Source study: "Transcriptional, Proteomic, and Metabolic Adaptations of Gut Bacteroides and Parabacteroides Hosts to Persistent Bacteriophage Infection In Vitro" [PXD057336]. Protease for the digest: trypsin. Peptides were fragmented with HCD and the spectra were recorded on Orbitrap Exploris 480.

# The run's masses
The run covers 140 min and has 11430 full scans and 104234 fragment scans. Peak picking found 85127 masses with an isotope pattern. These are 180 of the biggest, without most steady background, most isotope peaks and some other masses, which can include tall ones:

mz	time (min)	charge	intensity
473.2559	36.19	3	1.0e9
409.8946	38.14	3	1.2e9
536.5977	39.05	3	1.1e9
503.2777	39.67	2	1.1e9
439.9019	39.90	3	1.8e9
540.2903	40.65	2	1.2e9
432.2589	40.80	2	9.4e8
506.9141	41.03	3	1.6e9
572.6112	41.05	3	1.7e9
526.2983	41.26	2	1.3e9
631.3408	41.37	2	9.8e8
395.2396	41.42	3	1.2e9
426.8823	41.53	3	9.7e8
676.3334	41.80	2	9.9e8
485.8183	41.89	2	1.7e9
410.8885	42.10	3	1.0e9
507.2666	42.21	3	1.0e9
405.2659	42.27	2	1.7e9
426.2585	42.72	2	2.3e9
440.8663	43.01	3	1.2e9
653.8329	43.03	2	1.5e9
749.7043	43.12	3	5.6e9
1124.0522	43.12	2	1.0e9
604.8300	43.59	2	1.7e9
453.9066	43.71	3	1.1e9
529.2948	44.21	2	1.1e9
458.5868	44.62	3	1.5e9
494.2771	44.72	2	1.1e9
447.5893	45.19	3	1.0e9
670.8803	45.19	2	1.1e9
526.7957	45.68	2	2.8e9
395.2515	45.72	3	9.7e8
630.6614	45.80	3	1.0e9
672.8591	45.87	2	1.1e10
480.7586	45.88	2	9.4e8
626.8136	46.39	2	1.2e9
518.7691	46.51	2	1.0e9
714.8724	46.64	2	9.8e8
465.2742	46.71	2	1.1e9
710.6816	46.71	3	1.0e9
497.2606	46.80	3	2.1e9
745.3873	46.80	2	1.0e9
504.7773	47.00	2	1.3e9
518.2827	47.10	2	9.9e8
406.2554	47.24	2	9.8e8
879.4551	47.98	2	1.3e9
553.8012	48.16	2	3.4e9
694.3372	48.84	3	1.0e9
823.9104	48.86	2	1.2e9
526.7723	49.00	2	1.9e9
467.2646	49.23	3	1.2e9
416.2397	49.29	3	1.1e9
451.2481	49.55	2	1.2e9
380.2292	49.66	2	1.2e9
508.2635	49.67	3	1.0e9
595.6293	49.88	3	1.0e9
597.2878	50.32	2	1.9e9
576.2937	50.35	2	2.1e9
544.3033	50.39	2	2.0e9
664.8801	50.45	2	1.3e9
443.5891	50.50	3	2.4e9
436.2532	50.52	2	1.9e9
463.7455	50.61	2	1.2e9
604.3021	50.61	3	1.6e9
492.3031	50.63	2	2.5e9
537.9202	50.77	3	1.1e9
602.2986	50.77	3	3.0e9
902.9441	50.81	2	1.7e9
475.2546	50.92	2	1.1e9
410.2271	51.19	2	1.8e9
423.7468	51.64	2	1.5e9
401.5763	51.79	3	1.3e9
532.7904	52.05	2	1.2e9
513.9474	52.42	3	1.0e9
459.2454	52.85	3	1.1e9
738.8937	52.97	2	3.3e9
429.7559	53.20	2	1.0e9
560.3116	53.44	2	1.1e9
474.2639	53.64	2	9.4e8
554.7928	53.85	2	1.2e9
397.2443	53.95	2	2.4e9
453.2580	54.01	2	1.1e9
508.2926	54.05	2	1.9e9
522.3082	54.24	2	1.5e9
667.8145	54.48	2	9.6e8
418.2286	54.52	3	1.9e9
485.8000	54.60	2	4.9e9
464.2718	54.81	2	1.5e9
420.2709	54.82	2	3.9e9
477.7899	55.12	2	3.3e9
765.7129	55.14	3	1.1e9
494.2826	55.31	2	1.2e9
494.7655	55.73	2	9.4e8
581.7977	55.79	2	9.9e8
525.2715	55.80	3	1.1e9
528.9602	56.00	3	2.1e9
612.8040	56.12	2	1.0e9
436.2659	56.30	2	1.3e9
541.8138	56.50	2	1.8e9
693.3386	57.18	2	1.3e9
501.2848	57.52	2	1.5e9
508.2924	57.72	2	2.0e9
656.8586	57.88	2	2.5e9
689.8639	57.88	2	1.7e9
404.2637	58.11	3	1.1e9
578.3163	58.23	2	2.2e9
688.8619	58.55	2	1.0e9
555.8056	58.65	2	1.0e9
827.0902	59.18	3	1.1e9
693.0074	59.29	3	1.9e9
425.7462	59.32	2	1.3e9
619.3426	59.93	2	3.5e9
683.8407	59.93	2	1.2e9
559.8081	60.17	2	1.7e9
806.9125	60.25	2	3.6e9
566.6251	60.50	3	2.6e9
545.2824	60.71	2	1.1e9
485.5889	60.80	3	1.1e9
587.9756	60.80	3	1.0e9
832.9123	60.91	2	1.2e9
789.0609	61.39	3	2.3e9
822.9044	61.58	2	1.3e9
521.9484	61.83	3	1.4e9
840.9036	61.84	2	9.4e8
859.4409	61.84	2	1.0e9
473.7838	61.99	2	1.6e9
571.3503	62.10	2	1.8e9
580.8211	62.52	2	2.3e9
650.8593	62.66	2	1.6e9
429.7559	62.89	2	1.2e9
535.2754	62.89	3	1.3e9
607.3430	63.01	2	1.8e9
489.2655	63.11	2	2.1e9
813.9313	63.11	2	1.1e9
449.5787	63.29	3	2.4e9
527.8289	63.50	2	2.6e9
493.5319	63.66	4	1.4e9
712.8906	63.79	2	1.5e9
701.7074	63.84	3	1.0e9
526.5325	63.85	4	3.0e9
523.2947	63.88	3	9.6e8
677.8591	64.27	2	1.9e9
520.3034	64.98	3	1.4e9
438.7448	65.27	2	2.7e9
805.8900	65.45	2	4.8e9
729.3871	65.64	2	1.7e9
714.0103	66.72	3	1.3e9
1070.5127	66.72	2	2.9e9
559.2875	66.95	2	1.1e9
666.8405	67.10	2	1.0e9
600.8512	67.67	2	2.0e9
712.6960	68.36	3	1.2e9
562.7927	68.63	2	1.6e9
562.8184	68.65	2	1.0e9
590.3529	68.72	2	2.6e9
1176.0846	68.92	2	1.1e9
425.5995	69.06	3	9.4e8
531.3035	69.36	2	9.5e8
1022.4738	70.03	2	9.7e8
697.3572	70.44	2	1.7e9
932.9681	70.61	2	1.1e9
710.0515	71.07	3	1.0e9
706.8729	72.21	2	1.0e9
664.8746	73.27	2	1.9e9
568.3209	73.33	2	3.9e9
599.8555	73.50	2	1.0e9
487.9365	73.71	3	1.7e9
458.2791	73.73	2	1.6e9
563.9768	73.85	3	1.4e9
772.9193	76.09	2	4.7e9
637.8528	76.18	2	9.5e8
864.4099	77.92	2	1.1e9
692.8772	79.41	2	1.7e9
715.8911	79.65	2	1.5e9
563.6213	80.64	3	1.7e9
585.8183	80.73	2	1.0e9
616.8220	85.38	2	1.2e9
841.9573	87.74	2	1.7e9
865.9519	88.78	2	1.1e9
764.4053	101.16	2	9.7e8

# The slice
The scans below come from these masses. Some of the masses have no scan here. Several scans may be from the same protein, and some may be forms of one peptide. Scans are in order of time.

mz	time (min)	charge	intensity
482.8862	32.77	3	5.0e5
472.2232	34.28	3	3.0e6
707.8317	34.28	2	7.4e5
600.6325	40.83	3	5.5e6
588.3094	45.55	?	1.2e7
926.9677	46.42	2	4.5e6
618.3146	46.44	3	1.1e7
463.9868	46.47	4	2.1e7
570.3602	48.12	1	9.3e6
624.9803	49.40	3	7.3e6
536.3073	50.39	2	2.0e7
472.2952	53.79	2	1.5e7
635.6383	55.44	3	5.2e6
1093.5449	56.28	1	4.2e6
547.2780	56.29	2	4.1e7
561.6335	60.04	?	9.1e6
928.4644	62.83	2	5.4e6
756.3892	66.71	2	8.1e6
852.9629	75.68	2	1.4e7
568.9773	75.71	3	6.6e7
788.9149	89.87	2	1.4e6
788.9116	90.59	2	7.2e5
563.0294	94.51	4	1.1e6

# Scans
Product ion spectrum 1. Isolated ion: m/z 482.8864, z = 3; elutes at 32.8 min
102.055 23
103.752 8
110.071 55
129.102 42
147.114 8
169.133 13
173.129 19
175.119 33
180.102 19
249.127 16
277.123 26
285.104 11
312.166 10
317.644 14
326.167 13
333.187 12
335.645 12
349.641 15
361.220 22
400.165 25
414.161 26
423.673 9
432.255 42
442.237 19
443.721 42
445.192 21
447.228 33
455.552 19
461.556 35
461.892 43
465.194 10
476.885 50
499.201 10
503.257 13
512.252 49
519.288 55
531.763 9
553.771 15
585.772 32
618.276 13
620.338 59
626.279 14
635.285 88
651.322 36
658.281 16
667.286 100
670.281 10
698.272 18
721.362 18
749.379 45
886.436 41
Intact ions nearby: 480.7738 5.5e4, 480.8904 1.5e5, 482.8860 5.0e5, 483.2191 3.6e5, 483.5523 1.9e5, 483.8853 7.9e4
Peak labels: 175.119 [y1 +R], 361.220 [y3 +SV], 432.255 [y4 +A], 519.288 [y5 +S], 620.338 [y6 +T], 749.379 [y7 +E], 886.436 [y8 +H], 443.721 [y8++], 512.252 [y9++ +H], 585.772 [y10++ +M[Oxidation]], 667.286 [y11++ +M[Dioxidation]], 445.192 [y11+++], 277.123 [b2 +LM[Dioxidation]], 698.272 [b5 +M[Oxidation]HH], 349.641 [b5++], 414.161 [b6++ +E], 553.771 [y10-CH4SO++], 635.285 [y11-CH4SO++], 658.281 [y11-H2O++], 499.201 [b8-H2O++], 249.127 [a2], 670.281 [a5], 461.556 [prec-CH4SO+++], 476.885 [prec-H2O+++], 285.104 [internal-M[Oxidation]H], 102.055 [imm. E], 110.071 [imm. H], 461.892 [prec-CH4SO+++ M+1]
Candidates:
* LM[Dioxidation]M[Oxidation]HHETSASVR | probable
From: Glycoside hydrolase family 97 protein (EAJ06_08880, A0A4Q5HES6, Bacteroides intestinalis)

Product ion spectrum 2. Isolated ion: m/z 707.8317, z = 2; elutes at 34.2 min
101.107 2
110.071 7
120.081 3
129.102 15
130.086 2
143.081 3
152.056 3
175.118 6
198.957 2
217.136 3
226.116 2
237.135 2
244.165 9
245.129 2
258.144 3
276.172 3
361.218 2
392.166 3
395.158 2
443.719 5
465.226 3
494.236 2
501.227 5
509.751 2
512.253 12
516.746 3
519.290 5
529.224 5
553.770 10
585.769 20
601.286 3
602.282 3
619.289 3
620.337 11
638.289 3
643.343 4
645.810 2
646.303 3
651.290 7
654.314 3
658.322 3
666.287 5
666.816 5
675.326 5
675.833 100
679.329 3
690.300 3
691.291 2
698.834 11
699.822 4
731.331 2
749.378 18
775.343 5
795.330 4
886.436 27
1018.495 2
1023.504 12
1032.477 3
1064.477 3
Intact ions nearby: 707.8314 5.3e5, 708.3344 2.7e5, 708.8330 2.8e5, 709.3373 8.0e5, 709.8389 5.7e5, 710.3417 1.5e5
Compared with scan 1, this peptide measures about 31.99 Da lighter. Shared peaks include that scan's y3, y5, y6, y7, y8, y8++, y9++ and y10++. Moved by the same mass, divided by the ion's charge: that scan's b2 to 245.129, b5 to 666.287, y11++ to 651.290.
Peak labels: 175.118 [y1 +R], 361.218 [y3 +SV], 519.290 [y5 +SA], 620.337 [y6 +T], 749.378 [y7 +E], 886.436 [y8 +H], 443.719 [y8++], 1023.504 [y9 +H], 512.253 [y9++], 585.769 [y10++ +M[Oxidation]], 651.290 [y11++ +M], 245.129 [b2 +LM], 392.166 [b3 +M[Oxidation]], 529.224 [b4 +H], 666.287 [b5 +H], 795.330 [b6 +E], 553.770 [y10-CH4SO++], 619.289 [y11-CH4SO++], 465.226 [b4-CH4SO], 602.282 [b5-CH4SO], 731.331 [b6-CH4SO], 217.136 [a2], 638.289 [a5], 675.833 [prec-CH4SO++], 698.834 [prec-H2O++], 258.144 [internal-ASV], 110.071 [imm. H]
Candidates:
* LMM[Oxidation]HHETSASVR | confident
From: Glycoside hydrolase family 97 protein (EAJ06_08880, A0A4Q5HES6, Bacteroides intestinalis)

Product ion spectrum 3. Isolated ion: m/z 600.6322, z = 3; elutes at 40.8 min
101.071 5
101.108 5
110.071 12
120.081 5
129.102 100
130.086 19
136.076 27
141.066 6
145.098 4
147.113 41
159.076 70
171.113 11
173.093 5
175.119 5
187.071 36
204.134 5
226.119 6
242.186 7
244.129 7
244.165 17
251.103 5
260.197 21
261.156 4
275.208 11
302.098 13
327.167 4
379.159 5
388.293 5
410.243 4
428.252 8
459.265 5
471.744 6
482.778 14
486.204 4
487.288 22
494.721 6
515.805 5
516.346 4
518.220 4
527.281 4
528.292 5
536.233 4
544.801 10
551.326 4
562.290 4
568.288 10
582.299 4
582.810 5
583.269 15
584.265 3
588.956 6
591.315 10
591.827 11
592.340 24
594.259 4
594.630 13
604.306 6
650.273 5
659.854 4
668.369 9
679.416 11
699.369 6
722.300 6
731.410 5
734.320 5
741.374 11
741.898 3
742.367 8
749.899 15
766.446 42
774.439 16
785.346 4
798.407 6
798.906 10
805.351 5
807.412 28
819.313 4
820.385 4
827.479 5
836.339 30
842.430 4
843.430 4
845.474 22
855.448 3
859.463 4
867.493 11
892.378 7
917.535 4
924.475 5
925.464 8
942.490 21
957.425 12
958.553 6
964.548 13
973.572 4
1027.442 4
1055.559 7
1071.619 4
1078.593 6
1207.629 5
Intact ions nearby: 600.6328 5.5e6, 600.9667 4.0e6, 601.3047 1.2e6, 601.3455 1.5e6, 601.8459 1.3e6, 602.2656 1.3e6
Peak labels: 147.113 [y1 +K], 275.208 [y2 +K], 388.293 [y3 +I], 516.346 [y4 +Q], 679.416 [y5 +Y], 766.446 [y6 +S], 867.493 [y7 +T], 964.548 [y8 +P], 482.778 [y8++], 1078.593 [y9 +N], 1207.629 [y10 +E], 668.369 [y11++ +K], 749.899 [y12++ +Y], 807.412 [y13++ +D], 562.290 [y14+++ +A], 187.071 [b2 +DA], 302.098 [b3 +D], 722.300 [b6 +YKE], 836.339 [b7 +N], 129.102 [y1-H2O], 130.086 [y1-NH3], 659.854 [y11-NH3++], 798.407 [y13-H2O++], 798.906 [y13-NH3++], 819.313 [b7-NH3], 159.076 [a2], 594.630 [prec-H2O+++], 242.186 [internal-IK], 251.103 [internal-SY], 379.159 [internal-SYQ], 536.233 [internal-DYKE], 101.071 [imm. Q], 101.108 [imm. K], 136.076 [imm. Y]
Candidates:
* DADYKENPTSYQIKK | confident
From: Glycoside hydrolase family 97 protein (EAJ06_08880, A0A4Q5HES6, Bacteroides intestinalis)

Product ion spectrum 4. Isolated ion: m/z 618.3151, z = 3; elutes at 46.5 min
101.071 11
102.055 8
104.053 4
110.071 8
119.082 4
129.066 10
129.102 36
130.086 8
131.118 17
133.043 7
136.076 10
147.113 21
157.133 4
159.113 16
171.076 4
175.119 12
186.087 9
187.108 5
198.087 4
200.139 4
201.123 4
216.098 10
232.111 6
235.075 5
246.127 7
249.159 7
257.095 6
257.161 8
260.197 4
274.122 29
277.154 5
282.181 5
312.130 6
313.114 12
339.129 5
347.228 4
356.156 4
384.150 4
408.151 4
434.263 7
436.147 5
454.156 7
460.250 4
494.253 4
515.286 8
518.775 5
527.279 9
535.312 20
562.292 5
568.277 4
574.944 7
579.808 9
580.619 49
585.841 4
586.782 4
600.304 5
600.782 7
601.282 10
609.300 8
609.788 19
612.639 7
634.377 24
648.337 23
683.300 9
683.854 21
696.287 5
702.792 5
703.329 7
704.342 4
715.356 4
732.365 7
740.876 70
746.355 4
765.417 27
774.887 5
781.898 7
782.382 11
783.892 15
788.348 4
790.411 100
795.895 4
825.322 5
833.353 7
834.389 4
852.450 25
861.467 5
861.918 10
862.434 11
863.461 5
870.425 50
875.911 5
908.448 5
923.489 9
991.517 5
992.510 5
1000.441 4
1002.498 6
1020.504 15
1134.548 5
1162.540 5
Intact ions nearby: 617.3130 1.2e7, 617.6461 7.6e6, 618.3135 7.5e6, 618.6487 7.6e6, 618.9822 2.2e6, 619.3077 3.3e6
Peak labels: 175.119 [y1 +R], 515.286 [y9++], 579.808 [y10++ +E], 648.337 [y11++ +H], 683.854 [y12++ +A], 740.876 [y13++ +N], 494.253 [y13+++], 790.411 [y14++ +V], 527.279 [y14+++], 870.425 [y15++ +C[Carbamidomethyl]], 580.619 [y15+++], 274.122 [b2 +IC[Carbamidomethyl]], 732.365 [y13-NH3++], 781.898 [y14-NH3++], 861.918 [y15-NH3++], 246.127 [a2], 612.639 [prec-NH3+++], 102.055 [imm. E], 110.071 [imm. H], 133.043 [imm. C(cam)]
Candidates:
* IC[Carbamidomethyl]VNAHEAVRPTGLC[Carbamidomethyl]R | confident
From: Glycoside hydrolase family 97 protein (EAJ06_08880, A0A4Q5HES6, Bacteroides intestinalis)

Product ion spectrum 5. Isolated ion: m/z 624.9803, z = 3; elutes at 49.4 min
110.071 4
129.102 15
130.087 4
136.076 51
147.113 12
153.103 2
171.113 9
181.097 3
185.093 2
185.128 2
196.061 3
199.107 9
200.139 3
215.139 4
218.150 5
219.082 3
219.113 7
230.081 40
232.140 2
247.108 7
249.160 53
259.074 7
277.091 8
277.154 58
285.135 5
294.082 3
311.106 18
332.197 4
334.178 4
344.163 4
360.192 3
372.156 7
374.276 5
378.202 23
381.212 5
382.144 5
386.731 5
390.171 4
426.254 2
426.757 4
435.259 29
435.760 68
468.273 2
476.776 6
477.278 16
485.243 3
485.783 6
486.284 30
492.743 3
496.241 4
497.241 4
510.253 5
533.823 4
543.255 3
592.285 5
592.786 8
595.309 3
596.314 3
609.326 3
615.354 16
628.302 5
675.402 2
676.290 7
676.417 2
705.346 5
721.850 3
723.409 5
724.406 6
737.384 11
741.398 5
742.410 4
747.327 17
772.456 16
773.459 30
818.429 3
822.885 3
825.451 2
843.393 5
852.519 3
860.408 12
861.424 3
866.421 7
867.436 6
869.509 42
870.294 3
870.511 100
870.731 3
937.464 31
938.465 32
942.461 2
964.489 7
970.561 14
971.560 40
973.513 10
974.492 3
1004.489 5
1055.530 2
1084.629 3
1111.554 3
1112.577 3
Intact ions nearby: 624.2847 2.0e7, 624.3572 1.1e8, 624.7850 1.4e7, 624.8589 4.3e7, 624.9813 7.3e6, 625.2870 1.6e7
Peak labels: 147.113 [y1 +K], 218.150 [y2 +A], 705.346 [y6], 818.429 [y7 +L], 1004.489 [y9 +DA], 497.241 [y13+++], 628.302 [b5], 741.398 [b6 +L], 492.743 [b8++ +QD], 1055.530 [b9 +A], 129.102 [y1-H2O], 130.087 [y1-NH3], 200.139 [y2-H2O], 344.163 [y6-H2O++]
Candidates:
* QRVEDLQDALDDEKAK | probable
From: LD-carboxypeptidase (DW712_17405, A0A414L5D4, Bacteroides intestinalis)
Probably mixed in: YLTPPSVDVKK, charge 2, m/z 623.86; its peaks: 277.154 [b2], 374.276 [y3], 378.202 [b3], 675.402 [y6], 772.456 [y7], 869.509 [y8], 970.561 [y9]

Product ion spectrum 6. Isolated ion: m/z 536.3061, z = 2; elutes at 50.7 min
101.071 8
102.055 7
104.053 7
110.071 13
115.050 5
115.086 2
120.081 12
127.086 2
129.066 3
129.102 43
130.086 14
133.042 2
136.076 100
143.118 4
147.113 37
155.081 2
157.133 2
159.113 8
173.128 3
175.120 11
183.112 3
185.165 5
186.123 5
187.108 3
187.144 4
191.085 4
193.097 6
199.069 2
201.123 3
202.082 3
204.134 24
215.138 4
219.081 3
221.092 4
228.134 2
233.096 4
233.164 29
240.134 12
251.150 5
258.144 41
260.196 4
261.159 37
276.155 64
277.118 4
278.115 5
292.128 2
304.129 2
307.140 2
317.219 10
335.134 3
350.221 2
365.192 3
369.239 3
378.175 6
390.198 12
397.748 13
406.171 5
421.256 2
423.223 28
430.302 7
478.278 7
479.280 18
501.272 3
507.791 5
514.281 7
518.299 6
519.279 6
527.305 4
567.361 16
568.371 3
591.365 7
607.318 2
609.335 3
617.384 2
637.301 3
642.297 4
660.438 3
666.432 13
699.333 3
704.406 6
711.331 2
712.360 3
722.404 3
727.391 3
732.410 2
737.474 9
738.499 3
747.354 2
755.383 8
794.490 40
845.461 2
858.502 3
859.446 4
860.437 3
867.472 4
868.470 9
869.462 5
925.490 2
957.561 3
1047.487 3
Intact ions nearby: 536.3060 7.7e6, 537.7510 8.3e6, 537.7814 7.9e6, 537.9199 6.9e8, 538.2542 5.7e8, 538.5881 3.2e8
Peak labels: 147.113 [y1 +K], 204.134 [y2 +G], 317.219 [y3 +L], 430.302 [y4 +L], 567.361 [y5 +H], 666.432 [y6 +V], 737.474 [y7 +A], 369.239 [y7++], 794.490 [y8 +G], 397.748 [y8++], 957.561 [y9 +Y], 479.280 [y9++], 507.791 [y10++ +G], 115.050 [b2 +GG], 278.115 [b3 +Y], 335.134 [b4 +G], 406.171 [b5 +A], 642.297 [b7 +VH], 755.383 [b8 +L], 868.470 [b9 +L], 925.490 [b10 +G], 129.102 [y1-H2O], 130.086 [y1-NH3], 186.123 [y2-H2O], 187.108 [y2-NH3], 307.140 [a4], 378.175 [a5], 727.391 [a8], 101.071 [internal-GA-CO], 129.066 [internal-GA], 193.097 [internal-GY-CO], 221.092 [internal-GY], 228.134 [internal-GAV], 251.150 [internal-HL], 292.128 [internal-YGA], 350.221 [internal-VHL], 365.192 [internal-GAVH], 421.256 [internal-AVHL], 110.071 [imm. H], 136.076 [imm. Y]
Candidates:
* GGYGAVHLLGK | probable
From: LD-carboxypeptidase (DW712_17405, A0A414L5D4, Bacteroides intestinalis)

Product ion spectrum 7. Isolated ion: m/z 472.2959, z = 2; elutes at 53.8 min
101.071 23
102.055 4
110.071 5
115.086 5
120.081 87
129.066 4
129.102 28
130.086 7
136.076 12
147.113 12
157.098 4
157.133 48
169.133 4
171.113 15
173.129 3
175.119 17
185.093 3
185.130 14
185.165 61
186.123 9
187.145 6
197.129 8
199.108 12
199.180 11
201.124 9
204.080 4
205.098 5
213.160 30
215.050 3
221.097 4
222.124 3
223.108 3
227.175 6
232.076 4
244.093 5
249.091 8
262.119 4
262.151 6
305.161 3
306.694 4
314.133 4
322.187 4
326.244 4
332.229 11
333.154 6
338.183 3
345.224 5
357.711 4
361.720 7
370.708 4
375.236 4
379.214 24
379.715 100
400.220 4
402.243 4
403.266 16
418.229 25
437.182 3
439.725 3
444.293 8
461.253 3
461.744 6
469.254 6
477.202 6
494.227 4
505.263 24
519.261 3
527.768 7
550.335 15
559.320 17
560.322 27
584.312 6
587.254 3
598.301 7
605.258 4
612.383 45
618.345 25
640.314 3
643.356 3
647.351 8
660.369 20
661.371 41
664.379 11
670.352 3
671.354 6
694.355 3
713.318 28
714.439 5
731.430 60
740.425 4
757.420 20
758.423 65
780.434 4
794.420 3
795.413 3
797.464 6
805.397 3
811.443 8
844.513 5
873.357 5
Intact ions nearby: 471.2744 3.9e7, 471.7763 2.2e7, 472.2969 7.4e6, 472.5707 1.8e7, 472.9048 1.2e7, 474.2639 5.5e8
Peak labels: 147.113 [y1 +K], 418.229 [y4 +PSS], 505.263 [y5 +S], 618.345 [y6 +L], 731.430 [y7 +I], 844.513 [y8 +I], 213.160 [b2 +VI], 326.244 [b3 +I], 129.102 [y1-H2O], 130.086 [y1-NH3], 400.220 [y4-H2O], 185.165 [a2]
Candidates:
* VIILSPSSK | confident
From: LD-carboxypeptidase (DW712_17405, A0A414L5D4, Bacteroides intestinalis)
Probably mixed in: M[Oxidation]TIDQFNFAGKK, charge 3, m/z 472.57; its peaks: 249.091 [b2], 332.229 [y3], 403.266 [y4], 477.202 [b4], 550.335 [y5], 605.258 [b5], 664.379 [y6], 811.443 [y7]

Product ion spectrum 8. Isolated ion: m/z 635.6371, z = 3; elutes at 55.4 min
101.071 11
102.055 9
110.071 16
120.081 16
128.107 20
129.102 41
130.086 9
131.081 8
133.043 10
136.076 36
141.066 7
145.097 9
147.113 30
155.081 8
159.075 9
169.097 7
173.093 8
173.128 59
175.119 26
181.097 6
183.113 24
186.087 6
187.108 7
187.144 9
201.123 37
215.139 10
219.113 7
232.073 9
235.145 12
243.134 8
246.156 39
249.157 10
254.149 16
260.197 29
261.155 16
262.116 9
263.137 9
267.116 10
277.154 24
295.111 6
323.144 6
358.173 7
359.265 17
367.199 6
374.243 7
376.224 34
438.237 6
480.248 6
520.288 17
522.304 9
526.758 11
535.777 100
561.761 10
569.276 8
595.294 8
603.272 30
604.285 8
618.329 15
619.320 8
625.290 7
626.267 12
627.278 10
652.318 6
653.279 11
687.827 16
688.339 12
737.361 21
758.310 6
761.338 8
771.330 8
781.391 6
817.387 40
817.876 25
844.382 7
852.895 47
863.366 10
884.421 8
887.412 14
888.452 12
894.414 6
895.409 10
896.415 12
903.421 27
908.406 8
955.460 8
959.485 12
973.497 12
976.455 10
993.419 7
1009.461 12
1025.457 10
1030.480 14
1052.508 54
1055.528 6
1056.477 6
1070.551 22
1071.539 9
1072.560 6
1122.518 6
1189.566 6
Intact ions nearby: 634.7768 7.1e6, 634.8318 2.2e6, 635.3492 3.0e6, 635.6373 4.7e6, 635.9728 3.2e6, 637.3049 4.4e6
Peak labels: 147.113 [y1 +K], 367.199 [y3 +GY], 438.237 [y4 +A], 569.276 [y5 +M], 771.330 [y7 +SD], 884.421 [y8 +L], 955.460 [y9 +A], 1052.508 [y10 +P], 526.758 [y10++], 1189.566 [y11 +H], 595.294 [y11++], 652.318 [y12++ +N], 687.827 [y13++ +A], 737.361 [y14++ +V], 817.387 [y15++ +C[Carbamidomethyl]], 852.895 [y16++ +A], 903.421 [y17++ +T], 201.123 [b2 +VT], 129.102 [y1-H2O], 130.086 [y1-NH3], 844.382 [y16-NH3++], 894.414 [y17-H2O++], 183.113 [b2-H2O], 254.149 [b3-H2O], 761.338 [b15-NH3++], 173.128 [a2], 323.144 [internal-ANH], 110.071 [imm. H], 133.043 [imm. C(cam)], 136.076 [imm. Y]
Candidates:
* VTAC[Carbamidomethyl]VANHPALSDMAGYK | confident
From: Acetylxylan esterase (EAJ06_14560, A0A414ZXL5, Bacteroides intestinalis)

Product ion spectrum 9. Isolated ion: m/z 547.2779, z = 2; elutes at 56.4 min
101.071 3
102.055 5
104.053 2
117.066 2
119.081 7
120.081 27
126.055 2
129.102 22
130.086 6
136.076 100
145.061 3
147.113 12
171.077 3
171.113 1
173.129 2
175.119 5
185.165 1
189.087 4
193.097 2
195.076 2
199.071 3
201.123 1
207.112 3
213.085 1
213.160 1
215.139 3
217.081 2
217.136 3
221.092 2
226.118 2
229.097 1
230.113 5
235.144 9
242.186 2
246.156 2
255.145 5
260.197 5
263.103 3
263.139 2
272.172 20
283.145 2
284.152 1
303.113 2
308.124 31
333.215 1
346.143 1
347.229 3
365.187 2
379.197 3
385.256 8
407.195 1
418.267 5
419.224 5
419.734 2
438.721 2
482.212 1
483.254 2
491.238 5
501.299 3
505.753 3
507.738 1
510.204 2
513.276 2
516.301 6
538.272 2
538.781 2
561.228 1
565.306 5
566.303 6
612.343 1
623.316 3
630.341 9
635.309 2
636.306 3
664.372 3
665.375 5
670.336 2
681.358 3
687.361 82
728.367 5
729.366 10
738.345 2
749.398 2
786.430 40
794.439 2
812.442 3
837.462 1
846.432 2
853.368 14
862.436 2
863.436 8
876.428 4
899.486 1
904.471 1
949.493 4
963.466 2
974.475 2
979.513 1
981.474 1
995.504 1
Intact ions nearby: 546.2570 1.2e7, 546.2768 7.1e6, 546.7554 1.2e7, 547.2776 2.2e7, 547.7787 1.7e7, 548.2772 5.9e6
Peak labels: 175.119 [y1 +R], 272.172 [y2 +P], 385.256 [y3 +I], 516.301 [y4 +M], 630.341 [y5 +N], 687.361 [y6 +G], 786.430 [y7 +V], 949.493 [y8 +Y], 145.061 [b2 +SG], 308.124 [b3 +Y], 407.195 [b4 +V], 255.145 [y2-NH3], 670.336 [y6-NH3], 561.228 [b6-NH3], 117.066 [a2], 379.197 [a4], 538.272 [prec-H2O++], 193.097 [internal-GY-CO], 221.092 [internal-GY], 235.144 [internal-YV-CO], 263.139 [internal-YV], 303.113 [internal-GNM], 104.053 [imm. M], 136.076 [imm. Y]
Candidates:
* SGYVGNMIPR | confident
From: Glycoside hydrolase family 97 protein (EAJ06_08880, A0A4Q5HES6, Bacteroides intestinalis)

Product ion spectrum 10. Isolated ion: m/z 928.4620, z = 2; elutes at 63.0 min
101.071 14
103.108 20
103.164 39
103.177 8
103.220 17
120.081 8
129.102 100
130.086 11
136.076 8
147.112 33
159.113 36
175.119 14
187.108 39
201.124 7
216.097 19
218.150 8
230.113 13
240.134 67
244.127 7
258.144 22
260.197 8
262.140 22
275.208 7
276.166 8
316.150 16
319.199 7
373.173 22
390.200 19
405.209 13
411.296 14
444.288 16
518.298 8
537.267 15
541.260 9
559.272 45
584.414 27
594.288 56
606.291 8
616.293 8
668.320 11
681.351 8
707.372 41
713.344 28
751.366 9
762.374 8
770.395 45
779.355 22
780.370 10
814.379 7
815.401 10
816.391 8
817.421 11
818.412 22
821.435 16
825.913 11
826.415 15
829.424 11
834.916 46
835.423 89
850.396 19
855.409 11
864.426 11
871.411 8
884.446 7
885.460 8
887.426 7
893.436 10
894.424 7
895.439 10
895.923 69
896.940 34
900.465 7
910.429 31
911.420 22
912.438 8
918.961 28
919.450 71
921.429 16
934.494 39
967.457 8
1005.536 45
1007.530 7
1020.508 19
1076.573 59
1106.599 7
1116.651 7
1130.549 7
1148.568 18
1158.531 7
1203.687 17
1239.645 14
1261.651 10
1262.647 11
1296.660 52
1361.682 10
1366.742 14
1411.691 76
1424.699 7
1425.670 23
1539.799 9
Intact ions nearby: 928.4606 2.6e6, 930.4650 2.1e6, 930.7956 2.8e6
Peak labels: 147.112 [y1 +K], 262.140 [y2 +D], 390.200 [y3 +Q], 537.267 [y4 +F], 594.288 [y5 +G], 707.372 [y6 +L], 835.423 [y7 +Q], 934.494 [y8 +V], 1005.536 [y9 +A], 1076.573 [y10 +A], 1239.645 [y11 +Y], 1296.660 [y12 +G], 1411.691 [y13 +D], 1539.799 [y14 +K], 770.395 [y14++], 834.916 [y15++ +E], 884.446 [y16++ +V], 187.108 [b2 +SV], 316.150 [b3 +E], 559.272 [b5 +KD], 616.293 [b6 +G], 779.355 [b7 +Y], 850.396 [b8 +A], 921.429 [b9 +A], 1020.508 [b10 +V], 1148.568 [b11 +Q], 1261.651 [b12 +L], 129.102 [y1-H2O], 130.086 [y1-NH3], 244.127 [y2-H2O], 373.173 [y3-NH3], 817.421 [y7-H2O], 818.412 [y7-NH3], 825.913 [y15-H2O++], 541.260 [b5-H2O], 1130.549 [b11-H2O], 159.113 [a2], 751.366 [a7], 893.436 [a9], 918.961 [prec-H2O++], 919.450 [prec-NH3++], 240.134 [internal-EK-H2O], 258.144 [internal-EK], 101.071 [imm. Q], 120.081 [imm. F], 136.076 [imm. Y], 826.415 [y15-H2O++ M+1], 1262.647 [b12 M+1]
Candidates:
* SVEKDGYAAVQLGFQDK via the M+1 peak | probable
From: Large ribosomal subunit protein uL3 (rplC, A0A3E4L2I1, Bacteroides intestinalis)

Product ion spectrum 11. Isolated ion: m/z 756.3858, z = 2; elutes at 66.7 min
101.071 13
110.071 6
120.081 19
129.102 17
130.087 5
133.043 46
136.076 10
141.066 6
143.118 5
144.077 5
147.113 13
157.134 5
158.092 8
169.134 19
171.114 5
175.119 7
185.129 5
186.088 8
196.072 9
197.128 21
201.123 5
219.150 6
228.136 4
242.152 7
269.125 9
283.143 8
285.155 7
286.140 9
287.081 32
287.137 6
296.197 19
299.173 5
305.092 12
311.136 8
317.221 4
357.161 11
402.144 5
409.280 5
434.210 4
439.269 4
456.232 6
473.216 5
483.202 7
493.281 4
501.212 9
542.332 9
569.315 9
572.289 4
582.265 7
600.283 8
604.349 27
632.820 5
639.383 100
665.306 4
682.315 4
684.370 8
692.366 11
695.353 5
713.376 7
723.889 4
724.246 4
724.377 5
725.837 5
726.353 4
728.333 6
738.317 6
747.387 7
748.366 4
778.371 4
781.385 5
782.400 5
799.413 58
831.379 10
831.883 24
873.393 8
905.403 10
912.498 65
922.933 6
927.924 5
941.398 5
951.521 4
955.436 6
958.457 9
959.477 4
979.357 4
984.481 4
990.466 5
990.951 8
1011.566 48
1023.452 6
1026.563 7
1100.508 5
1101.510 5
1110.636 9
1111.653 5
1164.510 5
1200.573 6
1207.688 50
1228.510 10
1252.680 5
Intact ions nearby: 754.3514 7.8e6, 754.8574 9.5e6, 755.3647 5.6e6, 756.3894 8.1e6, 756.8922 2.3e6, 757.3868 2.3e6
Peak labels: 147.113 [y1 +K], 317.221 [y3 +GI], 542.332 [y6 +PGA], 639.383 [y7 +P], 799.413 [y8 +C[Carbamidomethyl]], 912.498 [y9 +L], 1011.566 [y10 +V], 1110.636 [y11 +V], 1207.688 [y12 +P], 604.349 [y12++], 684.370 [y13++ +C[Carbamidomethyl]], 305.092 [b3 +GSC[Carbamidomethyl]], 402.144 [b4 +P], 501.212 [b5 +V], 600.283 [b6 +V], 873.393 [b8 +LC[Carbamidomethyl]], 129.102 [y1-H2O], 130.087 [y1-NH3], 287.081 [b3-H2O], 483.202 [b5-H2O], 582.265 [b6-H2O], 695.353 [b7-H2O], 473.216 [a5], 572.289 [a6], 747.387 [prec-H2O++], 143.118 [internal-GI-CO], 169.134 [internal-PV-CO], 171.114 [internal-GI], 186.088 [internal-GAG], 197.128 [internal-PV], 242.152 [internal-AGI], 296.197 [internal-PVV], 299.173 [internal-GAGI], 357.161 [internal-C[Carbamidomethyl]PV], 409.280 [internal-PVVL], 569.315 [internal-PVVLC[Carbamidomethyl]], 133.043 [imm. C(cam)]
Candidates:
* GSC[Carbamidomethyl]PVVLC[Carbamidomethyl]PPGAGIK | confident
From: Acetylxylan esterase (EAJ06_14560, A0A414ZXL5, Bacteroides intestinalis)

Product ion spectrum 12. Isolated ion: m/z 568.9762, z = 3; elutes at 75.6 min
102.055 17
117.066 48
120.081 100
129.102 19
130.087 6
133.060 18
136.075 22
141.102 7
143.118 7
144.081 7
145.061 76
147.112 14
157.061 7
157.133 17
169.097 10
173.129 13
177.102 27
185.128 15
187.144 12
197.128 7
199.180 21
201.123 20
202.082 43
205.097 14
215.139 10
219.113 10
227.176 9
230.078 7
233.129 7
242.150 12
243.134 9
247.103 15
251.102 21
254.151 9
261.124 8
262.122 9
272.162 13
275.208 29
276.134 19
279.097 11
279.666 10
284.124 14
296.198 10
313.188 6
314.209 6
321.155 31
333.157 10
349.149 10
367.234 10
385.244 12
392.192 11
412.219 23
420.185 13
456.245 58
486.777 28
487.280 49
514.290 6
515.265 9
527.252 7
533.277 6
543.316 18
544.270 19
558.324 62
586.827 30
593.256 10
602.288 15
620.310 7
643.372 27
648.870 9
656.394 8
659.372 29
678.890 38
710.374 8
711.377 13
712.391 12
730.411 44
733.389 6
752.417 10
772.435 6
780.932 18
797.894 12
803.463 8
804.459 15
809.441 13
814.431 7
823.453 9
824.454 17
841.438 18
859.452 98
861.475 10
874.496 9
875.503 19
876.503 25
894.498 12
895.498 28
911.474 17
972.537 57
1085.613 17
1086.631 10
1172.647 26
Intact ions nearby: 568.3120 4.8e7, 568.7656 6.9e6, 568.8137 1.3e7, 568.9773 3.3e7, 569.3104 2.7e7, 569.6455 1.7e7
Peak labels: 147.112 [y1 +K], 275.208 [y2 +K], 558.324 [y5 +PAD], 279.666 [y5++], 659.372 [y6 +T], 730.411 [y7 +A], 859.452 [y8 +E], 972.537 [y9 +I], 486.777 [y9++], 1085.613 [y10 +L], 543.316 [y10++], 1172.647 [y11 +S], 586.827 [y11++], 643.372 [y12++ +L], 678.890 [y13++ +A], 752.417 [y14++ +F], 780.932 [y15++ +G], 809.441 [y16++ +G], 145.061 [b2 +SG], 202.082 [b3 +G], 349.149 [b4 +F], 420.185 [b5 +A], 533.277 [b6 +L], 620.310 [b7 +S], 733.389 [b8 +L], 129.102 [y1-H2O], 130.087 [y1-NH3], 712.391 [y7-H2O], 841.438 [y8-H2O], 772.435 [y15-NH3++], 515.265 [b6-H2O], 602.288 [b7-H2O], 117.066 [a2], 321.155 [a4], 392.192 [a5], 141.102 [internal-PA-CO], 157.133 [internal-AL-CO], 169.097 [internal-PA], 173.129 [internal-LS-CO], 177.102 [internal-GF-CO], 185.128 [internal-AL], 199.180 [internal-LI-CO], 201.123 [internal-LS], 205.097 [internal-GF], 215.139 [internal-IE-CO], 219.113 [internal-FA], 227.176 [internal-LI], 243.134 [internal-IE], 254.151 [internal-ALS-H2O], 272.162 [internal-ALS], 276.134 [internal-GFA], 284.124 [internal-PAD], 296.198 [internal-LSL-H2O], 314.209 [internal-LSL], 333.157 [internal-GGFA], 385.244 [internal-ALSL], 412.219 [internal-PADK], 102.055 [imm. E], 120.081 [imm. F]
Candidates:
* SGGFALSLIEATPADKK | confident
From: Glycoside hydrolase family 97 protein (EAJ06_08880, A0A4Q5HES6, Bacteroides intestinalis)

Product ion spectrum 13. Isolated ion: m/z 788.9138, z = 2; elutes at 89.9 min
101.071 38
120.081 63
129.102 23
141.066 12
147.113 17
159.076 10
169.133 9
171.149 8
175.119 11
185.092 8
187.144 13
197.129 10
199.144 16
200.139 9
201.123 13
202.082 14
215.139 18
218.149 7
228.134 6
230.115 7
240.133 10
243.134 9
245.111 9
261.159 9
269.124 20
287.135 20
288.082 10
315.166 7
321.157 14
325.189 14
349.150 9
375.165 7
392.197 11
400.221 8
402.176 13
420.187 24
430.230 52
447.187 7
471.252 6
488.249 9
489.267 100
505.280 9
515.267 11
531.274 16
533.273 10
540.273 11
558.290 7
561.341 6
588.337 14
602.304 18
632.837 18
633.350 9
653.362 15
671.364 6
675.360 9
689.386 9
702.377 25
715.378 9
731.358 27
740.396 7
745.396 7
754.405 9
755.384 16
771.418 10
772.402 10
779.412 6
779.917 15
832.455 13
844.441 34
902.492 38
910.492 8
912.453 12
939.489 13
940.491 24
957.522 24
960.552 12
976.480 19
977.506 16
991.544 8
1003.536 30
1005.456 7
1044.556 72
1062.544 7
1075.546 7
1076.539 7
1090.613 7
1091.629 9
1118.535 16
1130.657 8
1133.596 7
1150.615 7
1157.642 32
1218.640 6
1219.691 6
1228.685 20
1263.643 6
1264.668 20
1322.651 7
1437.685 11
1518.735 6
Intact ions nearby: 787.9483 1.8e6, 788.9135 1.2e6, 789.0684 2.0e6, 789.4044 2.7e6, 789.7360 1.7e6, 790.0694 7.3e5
Against scan 12, the neutral mass is about 128.09 Da lighter. Recurring here: that scan's b3, b4, b5, b6 and y1. Shifted by that mass: that scan's y5 to 430.230 (y4 here), y6 to 531.274 (y5 here), y8 to 731.358 (y7 here), y9 to 844.441 (y8 here), y10 to 957.522 (y9 here).
Peak labels: 147.113 [y1 +K], 430.230 [y4 +PAD], 531.274 [y5 +T], 731.358 [y7 +EA], 844.441 [y8 +I], 957.522 [y9 +L], 1044.556 [y10 +S], 1157.642 [y11 +L], 1228.685 [y12 +A], 745.396 [y15++ +GGF], 202.082 [b3 +SGG], 349.150 [b4 +F], 420.187 [b5 +A], 533.273 [b6 +L], 129.102 [y1-H2O], 245.111 [y2-NH3], 315.166 [y3-H2O], 940.491 [y9-NH3], 402.176 [b5-H2O], 515.267 [b6-H2O], 715.378 [b8-H2O], 321.157 [a4], 505.280 [a6], 779.917 [prec-H2O++], 120.081 [imm. F]
Candidates:
* SGGFALSLIEATPADK | confident
From: Glycoside hydrolase family 97 protein (EAJ06_08880, A0A4Q5HES6, Bacteroides intestinalis)
Probably mixed in: GTQLGTITGVDGDFTLSNVPSSAK, charge 3, m/z 789.07; its peaks: 159.076 [b2], 218.149 [y2], 287.135 [b3], 400.221 [b4], 489.267 [y5], 558.290 [b6], 588.337 [y6], 702.377 [y7], 902.492 [y9], 1003.536 [y10], 1150.615 [y11], 1322.651 [y13], 1437.685 [y14]

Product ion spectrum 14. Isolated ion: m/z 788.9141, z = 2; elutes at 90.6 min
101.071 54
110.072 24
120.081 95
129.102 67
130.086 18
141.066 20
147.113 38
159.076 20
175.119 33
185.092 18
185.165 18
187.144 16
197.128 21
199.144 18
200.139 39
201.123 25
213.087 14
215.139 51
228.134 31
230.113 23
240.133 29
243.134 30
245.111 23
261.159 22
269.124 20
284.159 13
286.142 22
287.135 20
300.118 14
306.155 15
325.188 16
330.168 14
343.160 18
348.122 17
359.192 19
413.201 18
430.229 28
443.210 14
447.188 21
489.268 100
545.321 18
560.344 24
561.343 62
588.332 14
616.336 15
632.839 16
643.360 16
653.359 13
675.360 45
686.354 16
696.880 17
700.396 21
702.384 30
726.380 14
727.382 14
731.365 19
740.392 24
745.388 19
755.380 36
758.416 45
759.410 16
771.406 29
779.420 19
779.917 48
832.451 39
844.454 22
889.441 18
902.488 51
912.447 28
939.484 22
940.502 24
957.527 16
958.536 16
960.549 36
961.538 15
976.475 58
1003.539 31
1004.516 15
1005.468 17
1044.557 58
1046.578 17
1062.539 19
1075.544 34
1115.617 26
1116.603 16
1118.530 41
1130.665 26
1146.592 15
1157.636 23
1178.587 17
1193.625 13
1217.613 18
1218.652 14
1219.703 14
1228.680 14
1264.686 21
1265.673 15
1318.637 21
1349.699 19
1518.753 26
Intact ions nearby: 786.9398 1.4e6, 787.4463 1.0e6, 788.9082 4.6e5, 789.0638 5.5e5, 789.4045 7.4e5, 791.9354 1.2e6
Same precursor as scan 13. Recurring here: scan 13's y4, y7, y8, y9, y10, y11, y12 and y15++.
Peak labels: 147.113 [y1 +K], 430.229 [y4 +PAD], 731.365 [y7 +EAT], 844.454 [y8 +I], 957.527 [y9 +L], 1044.557 [y10 +S], 1157.636 [y11 +L], 1228.680 [y12 +A], 745.388 [y15++ +GGF], 129.102 [y1-H2O], 130.086 [y1-NH3], 245.111 [y2-NH3], 413.201 [y4-NH3], 940.502 [y9-NH3], 779.917 [prec-H2O++], 120.081 [imm. F], 958.536 [y9 M+1]
Candidates:
* SGGFALSLIEATPADK | confident
From: Glycoside hydrolase family 97 protein (EAJ06_08880, A0A4Q5HES6, Bacteroides intestinalis)
Probably mixed in: GTQLGTITGVDGDFTLSNVPSSAK, charge 3, m/z 789.07; its peaks: 159.076 [b2], 287.135 [b3], 489.268 [y5], 588.332 [y6], 902.488 [y9], 1003.539 [y10]

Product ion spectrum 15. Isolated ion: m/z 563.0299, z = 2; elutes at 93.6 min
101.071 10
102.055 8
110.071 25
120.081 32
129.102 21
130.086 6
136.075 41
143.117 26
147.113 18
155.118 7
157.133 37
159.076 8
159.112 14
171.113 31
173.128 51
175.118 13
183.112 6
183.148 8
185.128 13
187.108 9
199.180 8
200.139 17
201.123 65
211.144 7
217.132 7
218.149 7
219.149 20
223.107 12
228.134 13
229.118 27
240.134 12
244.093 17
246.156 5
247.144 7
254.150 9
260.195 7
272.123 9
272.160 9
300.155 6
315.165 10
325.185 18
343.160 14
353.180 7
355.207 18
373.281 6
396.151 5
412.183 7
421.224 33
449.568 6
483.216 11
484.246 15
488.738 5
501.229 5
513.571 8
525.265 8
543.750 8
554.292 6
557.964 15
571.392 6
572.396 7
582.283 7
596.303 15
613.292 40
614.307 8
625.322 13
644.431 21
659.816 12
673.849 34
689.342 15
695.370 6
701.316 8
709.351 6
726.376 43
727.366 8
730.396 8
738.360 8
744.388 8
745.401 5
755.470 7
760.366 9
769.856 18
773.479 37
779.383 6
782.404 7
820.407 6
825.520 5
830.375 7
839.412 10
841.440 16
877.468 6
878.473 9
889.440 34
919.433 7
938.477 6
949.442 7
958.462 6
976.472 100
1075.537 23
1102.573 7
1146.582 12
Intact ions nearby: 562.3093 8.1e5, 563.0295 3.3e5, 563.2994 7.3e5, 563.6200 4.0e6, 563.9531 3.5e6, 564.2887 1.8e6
Peak labels: no ion series assigned
Candidates: unassigned
A peptide near this m/z would explain some peaks: IGTVGDAVSYIEEHAK, charge 3, m/z 563.62; its peaks: 147.113 [y1], 171.113 [b2], 218.149 [y2], 272.160 [b3], 355.207 [y3], 613.292 [y5], 726.376 [y6], 889.440 [y7], 976.472 [y8], 1075.537 [y9], 1146.582 [y10]

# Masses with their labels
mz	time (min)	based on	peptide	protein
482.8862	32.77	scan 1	LM[Dioxidation]M[Oxidation]HHETSASVR	Glycoside hydrolase family 97 protein (A0A4Q5HES6)
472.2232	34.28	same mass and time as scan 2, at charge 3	LMM[Oxidation]HHETSASVR	Glycoside hydrolase family 97 protein (A0A4Q5HES6)
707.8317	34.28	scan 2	LMM[Oxidation]HHETSASVR	Glycoside hydrolase family 97 protein (A0A4Q5HES6)
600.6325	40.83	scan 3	DADYKENPTSYQIKK	Glycoside hydrolase family 97 protein (A0A4Q5HES6)
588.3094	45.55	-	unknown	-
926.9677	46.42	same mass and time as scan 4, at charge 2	IC[Carbamidomethyl]VNAHEAVRPTGLC[Carbamidomethyl]R	Glycoside hydrolase family 97 protein (A0A4Q5HES6)
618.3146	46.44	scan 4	IC[Carbamidomethyl]VNAHEAVRPTGLC[Carbamidomethyl]R	Glycoside hydrolase family 97 protein (A0A4Q5HES6)
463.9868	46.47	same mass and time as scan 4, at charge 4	IC[Carbamidomethyl]VNAHEAVRPTGLC[Carbamidomethyl]R	Glycoside hydrolase family 97 protein (A0A4Q5HES6)
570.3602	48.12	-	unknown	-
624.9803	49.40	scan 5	QRVEDLQDALDDEKAK	LD-carboxypeptidase (A0A414L5D4)
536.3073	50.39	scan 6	GGYGAVHLLGK	LD-carboxypeptidase (A0A414L5D4)
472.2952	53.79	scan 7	VIILSPSSK	LD-carboxypeptidase (A0A414L5D4)
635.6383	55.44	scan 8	VTAC[Carbamidomethyl]VANHPALSDMAGYK	Acetylxylan esterase (A0A414ZXL5)
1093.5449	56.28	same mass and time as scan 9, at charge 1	SGYVGNMIPR	Glycoside hydrolase family 97 protein (A0A4Q5HES6)
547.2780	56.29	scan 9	SGYVGNMIPR	Glycoside hydrolase family 97 protein (A0A4Q5HES6)
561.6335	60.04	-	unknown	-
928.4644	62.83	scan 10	SVEKDGYAAVQLGFQDK via the M+1 peak	rplC
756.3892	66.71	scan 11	GSC[Carbamidomethyl]PVVLC[Carbamidomethyl]PPGAGIK	Acetylxylan esterase (A0A414ZXL5)
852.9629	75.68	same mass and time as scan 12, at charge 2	SGGFALSLIEATPADKK	Glycoside hydrolase family 97 protein (A0A4Q5HES6)
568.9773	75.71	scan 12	SGGFALSLIEATPADKK	Glycoside hydrolase family 97 protein (A0A4Q5HES6)
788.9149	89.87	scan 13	SGGFALSLIEATPADK	Glycoside hydrolase family 97 protein (A0A4Q5HES6)
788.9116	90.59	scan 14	SGGFALSLIEATPADK	Glycoside hydrolase family 97 protein (A0A4Q5HES6)
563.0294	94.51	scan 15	unknown	-

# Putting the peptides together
- Scans 1, 2, 3, 4, 9, 12, 13 and 14: 6 peptides of Glycoside hydrolase family 97 protein (EAJ06_08880, A0A4Q5HES6, Bacteroides intestinalis). These scans cover residues 414-425, 448-457, 482-497, 666-680 and 696-712 of its 718 residues.
- Scans 5, 6 and 7: 3 peptides of LD-carboxypeptidase (DW712_17405, A0A414L5D4, Bacteroides intestinalis). These scans cover residues 16-24, 63-78 and 85-95 of its 320 residues.
- Scans 8 and 11: 2 peptides of Acetylxylan esterase (EAJ06_14560, A0A414ZXL5, Bacteroides intestinalis). These scans cover residues 201-215 and 324-341 of its 438 residues.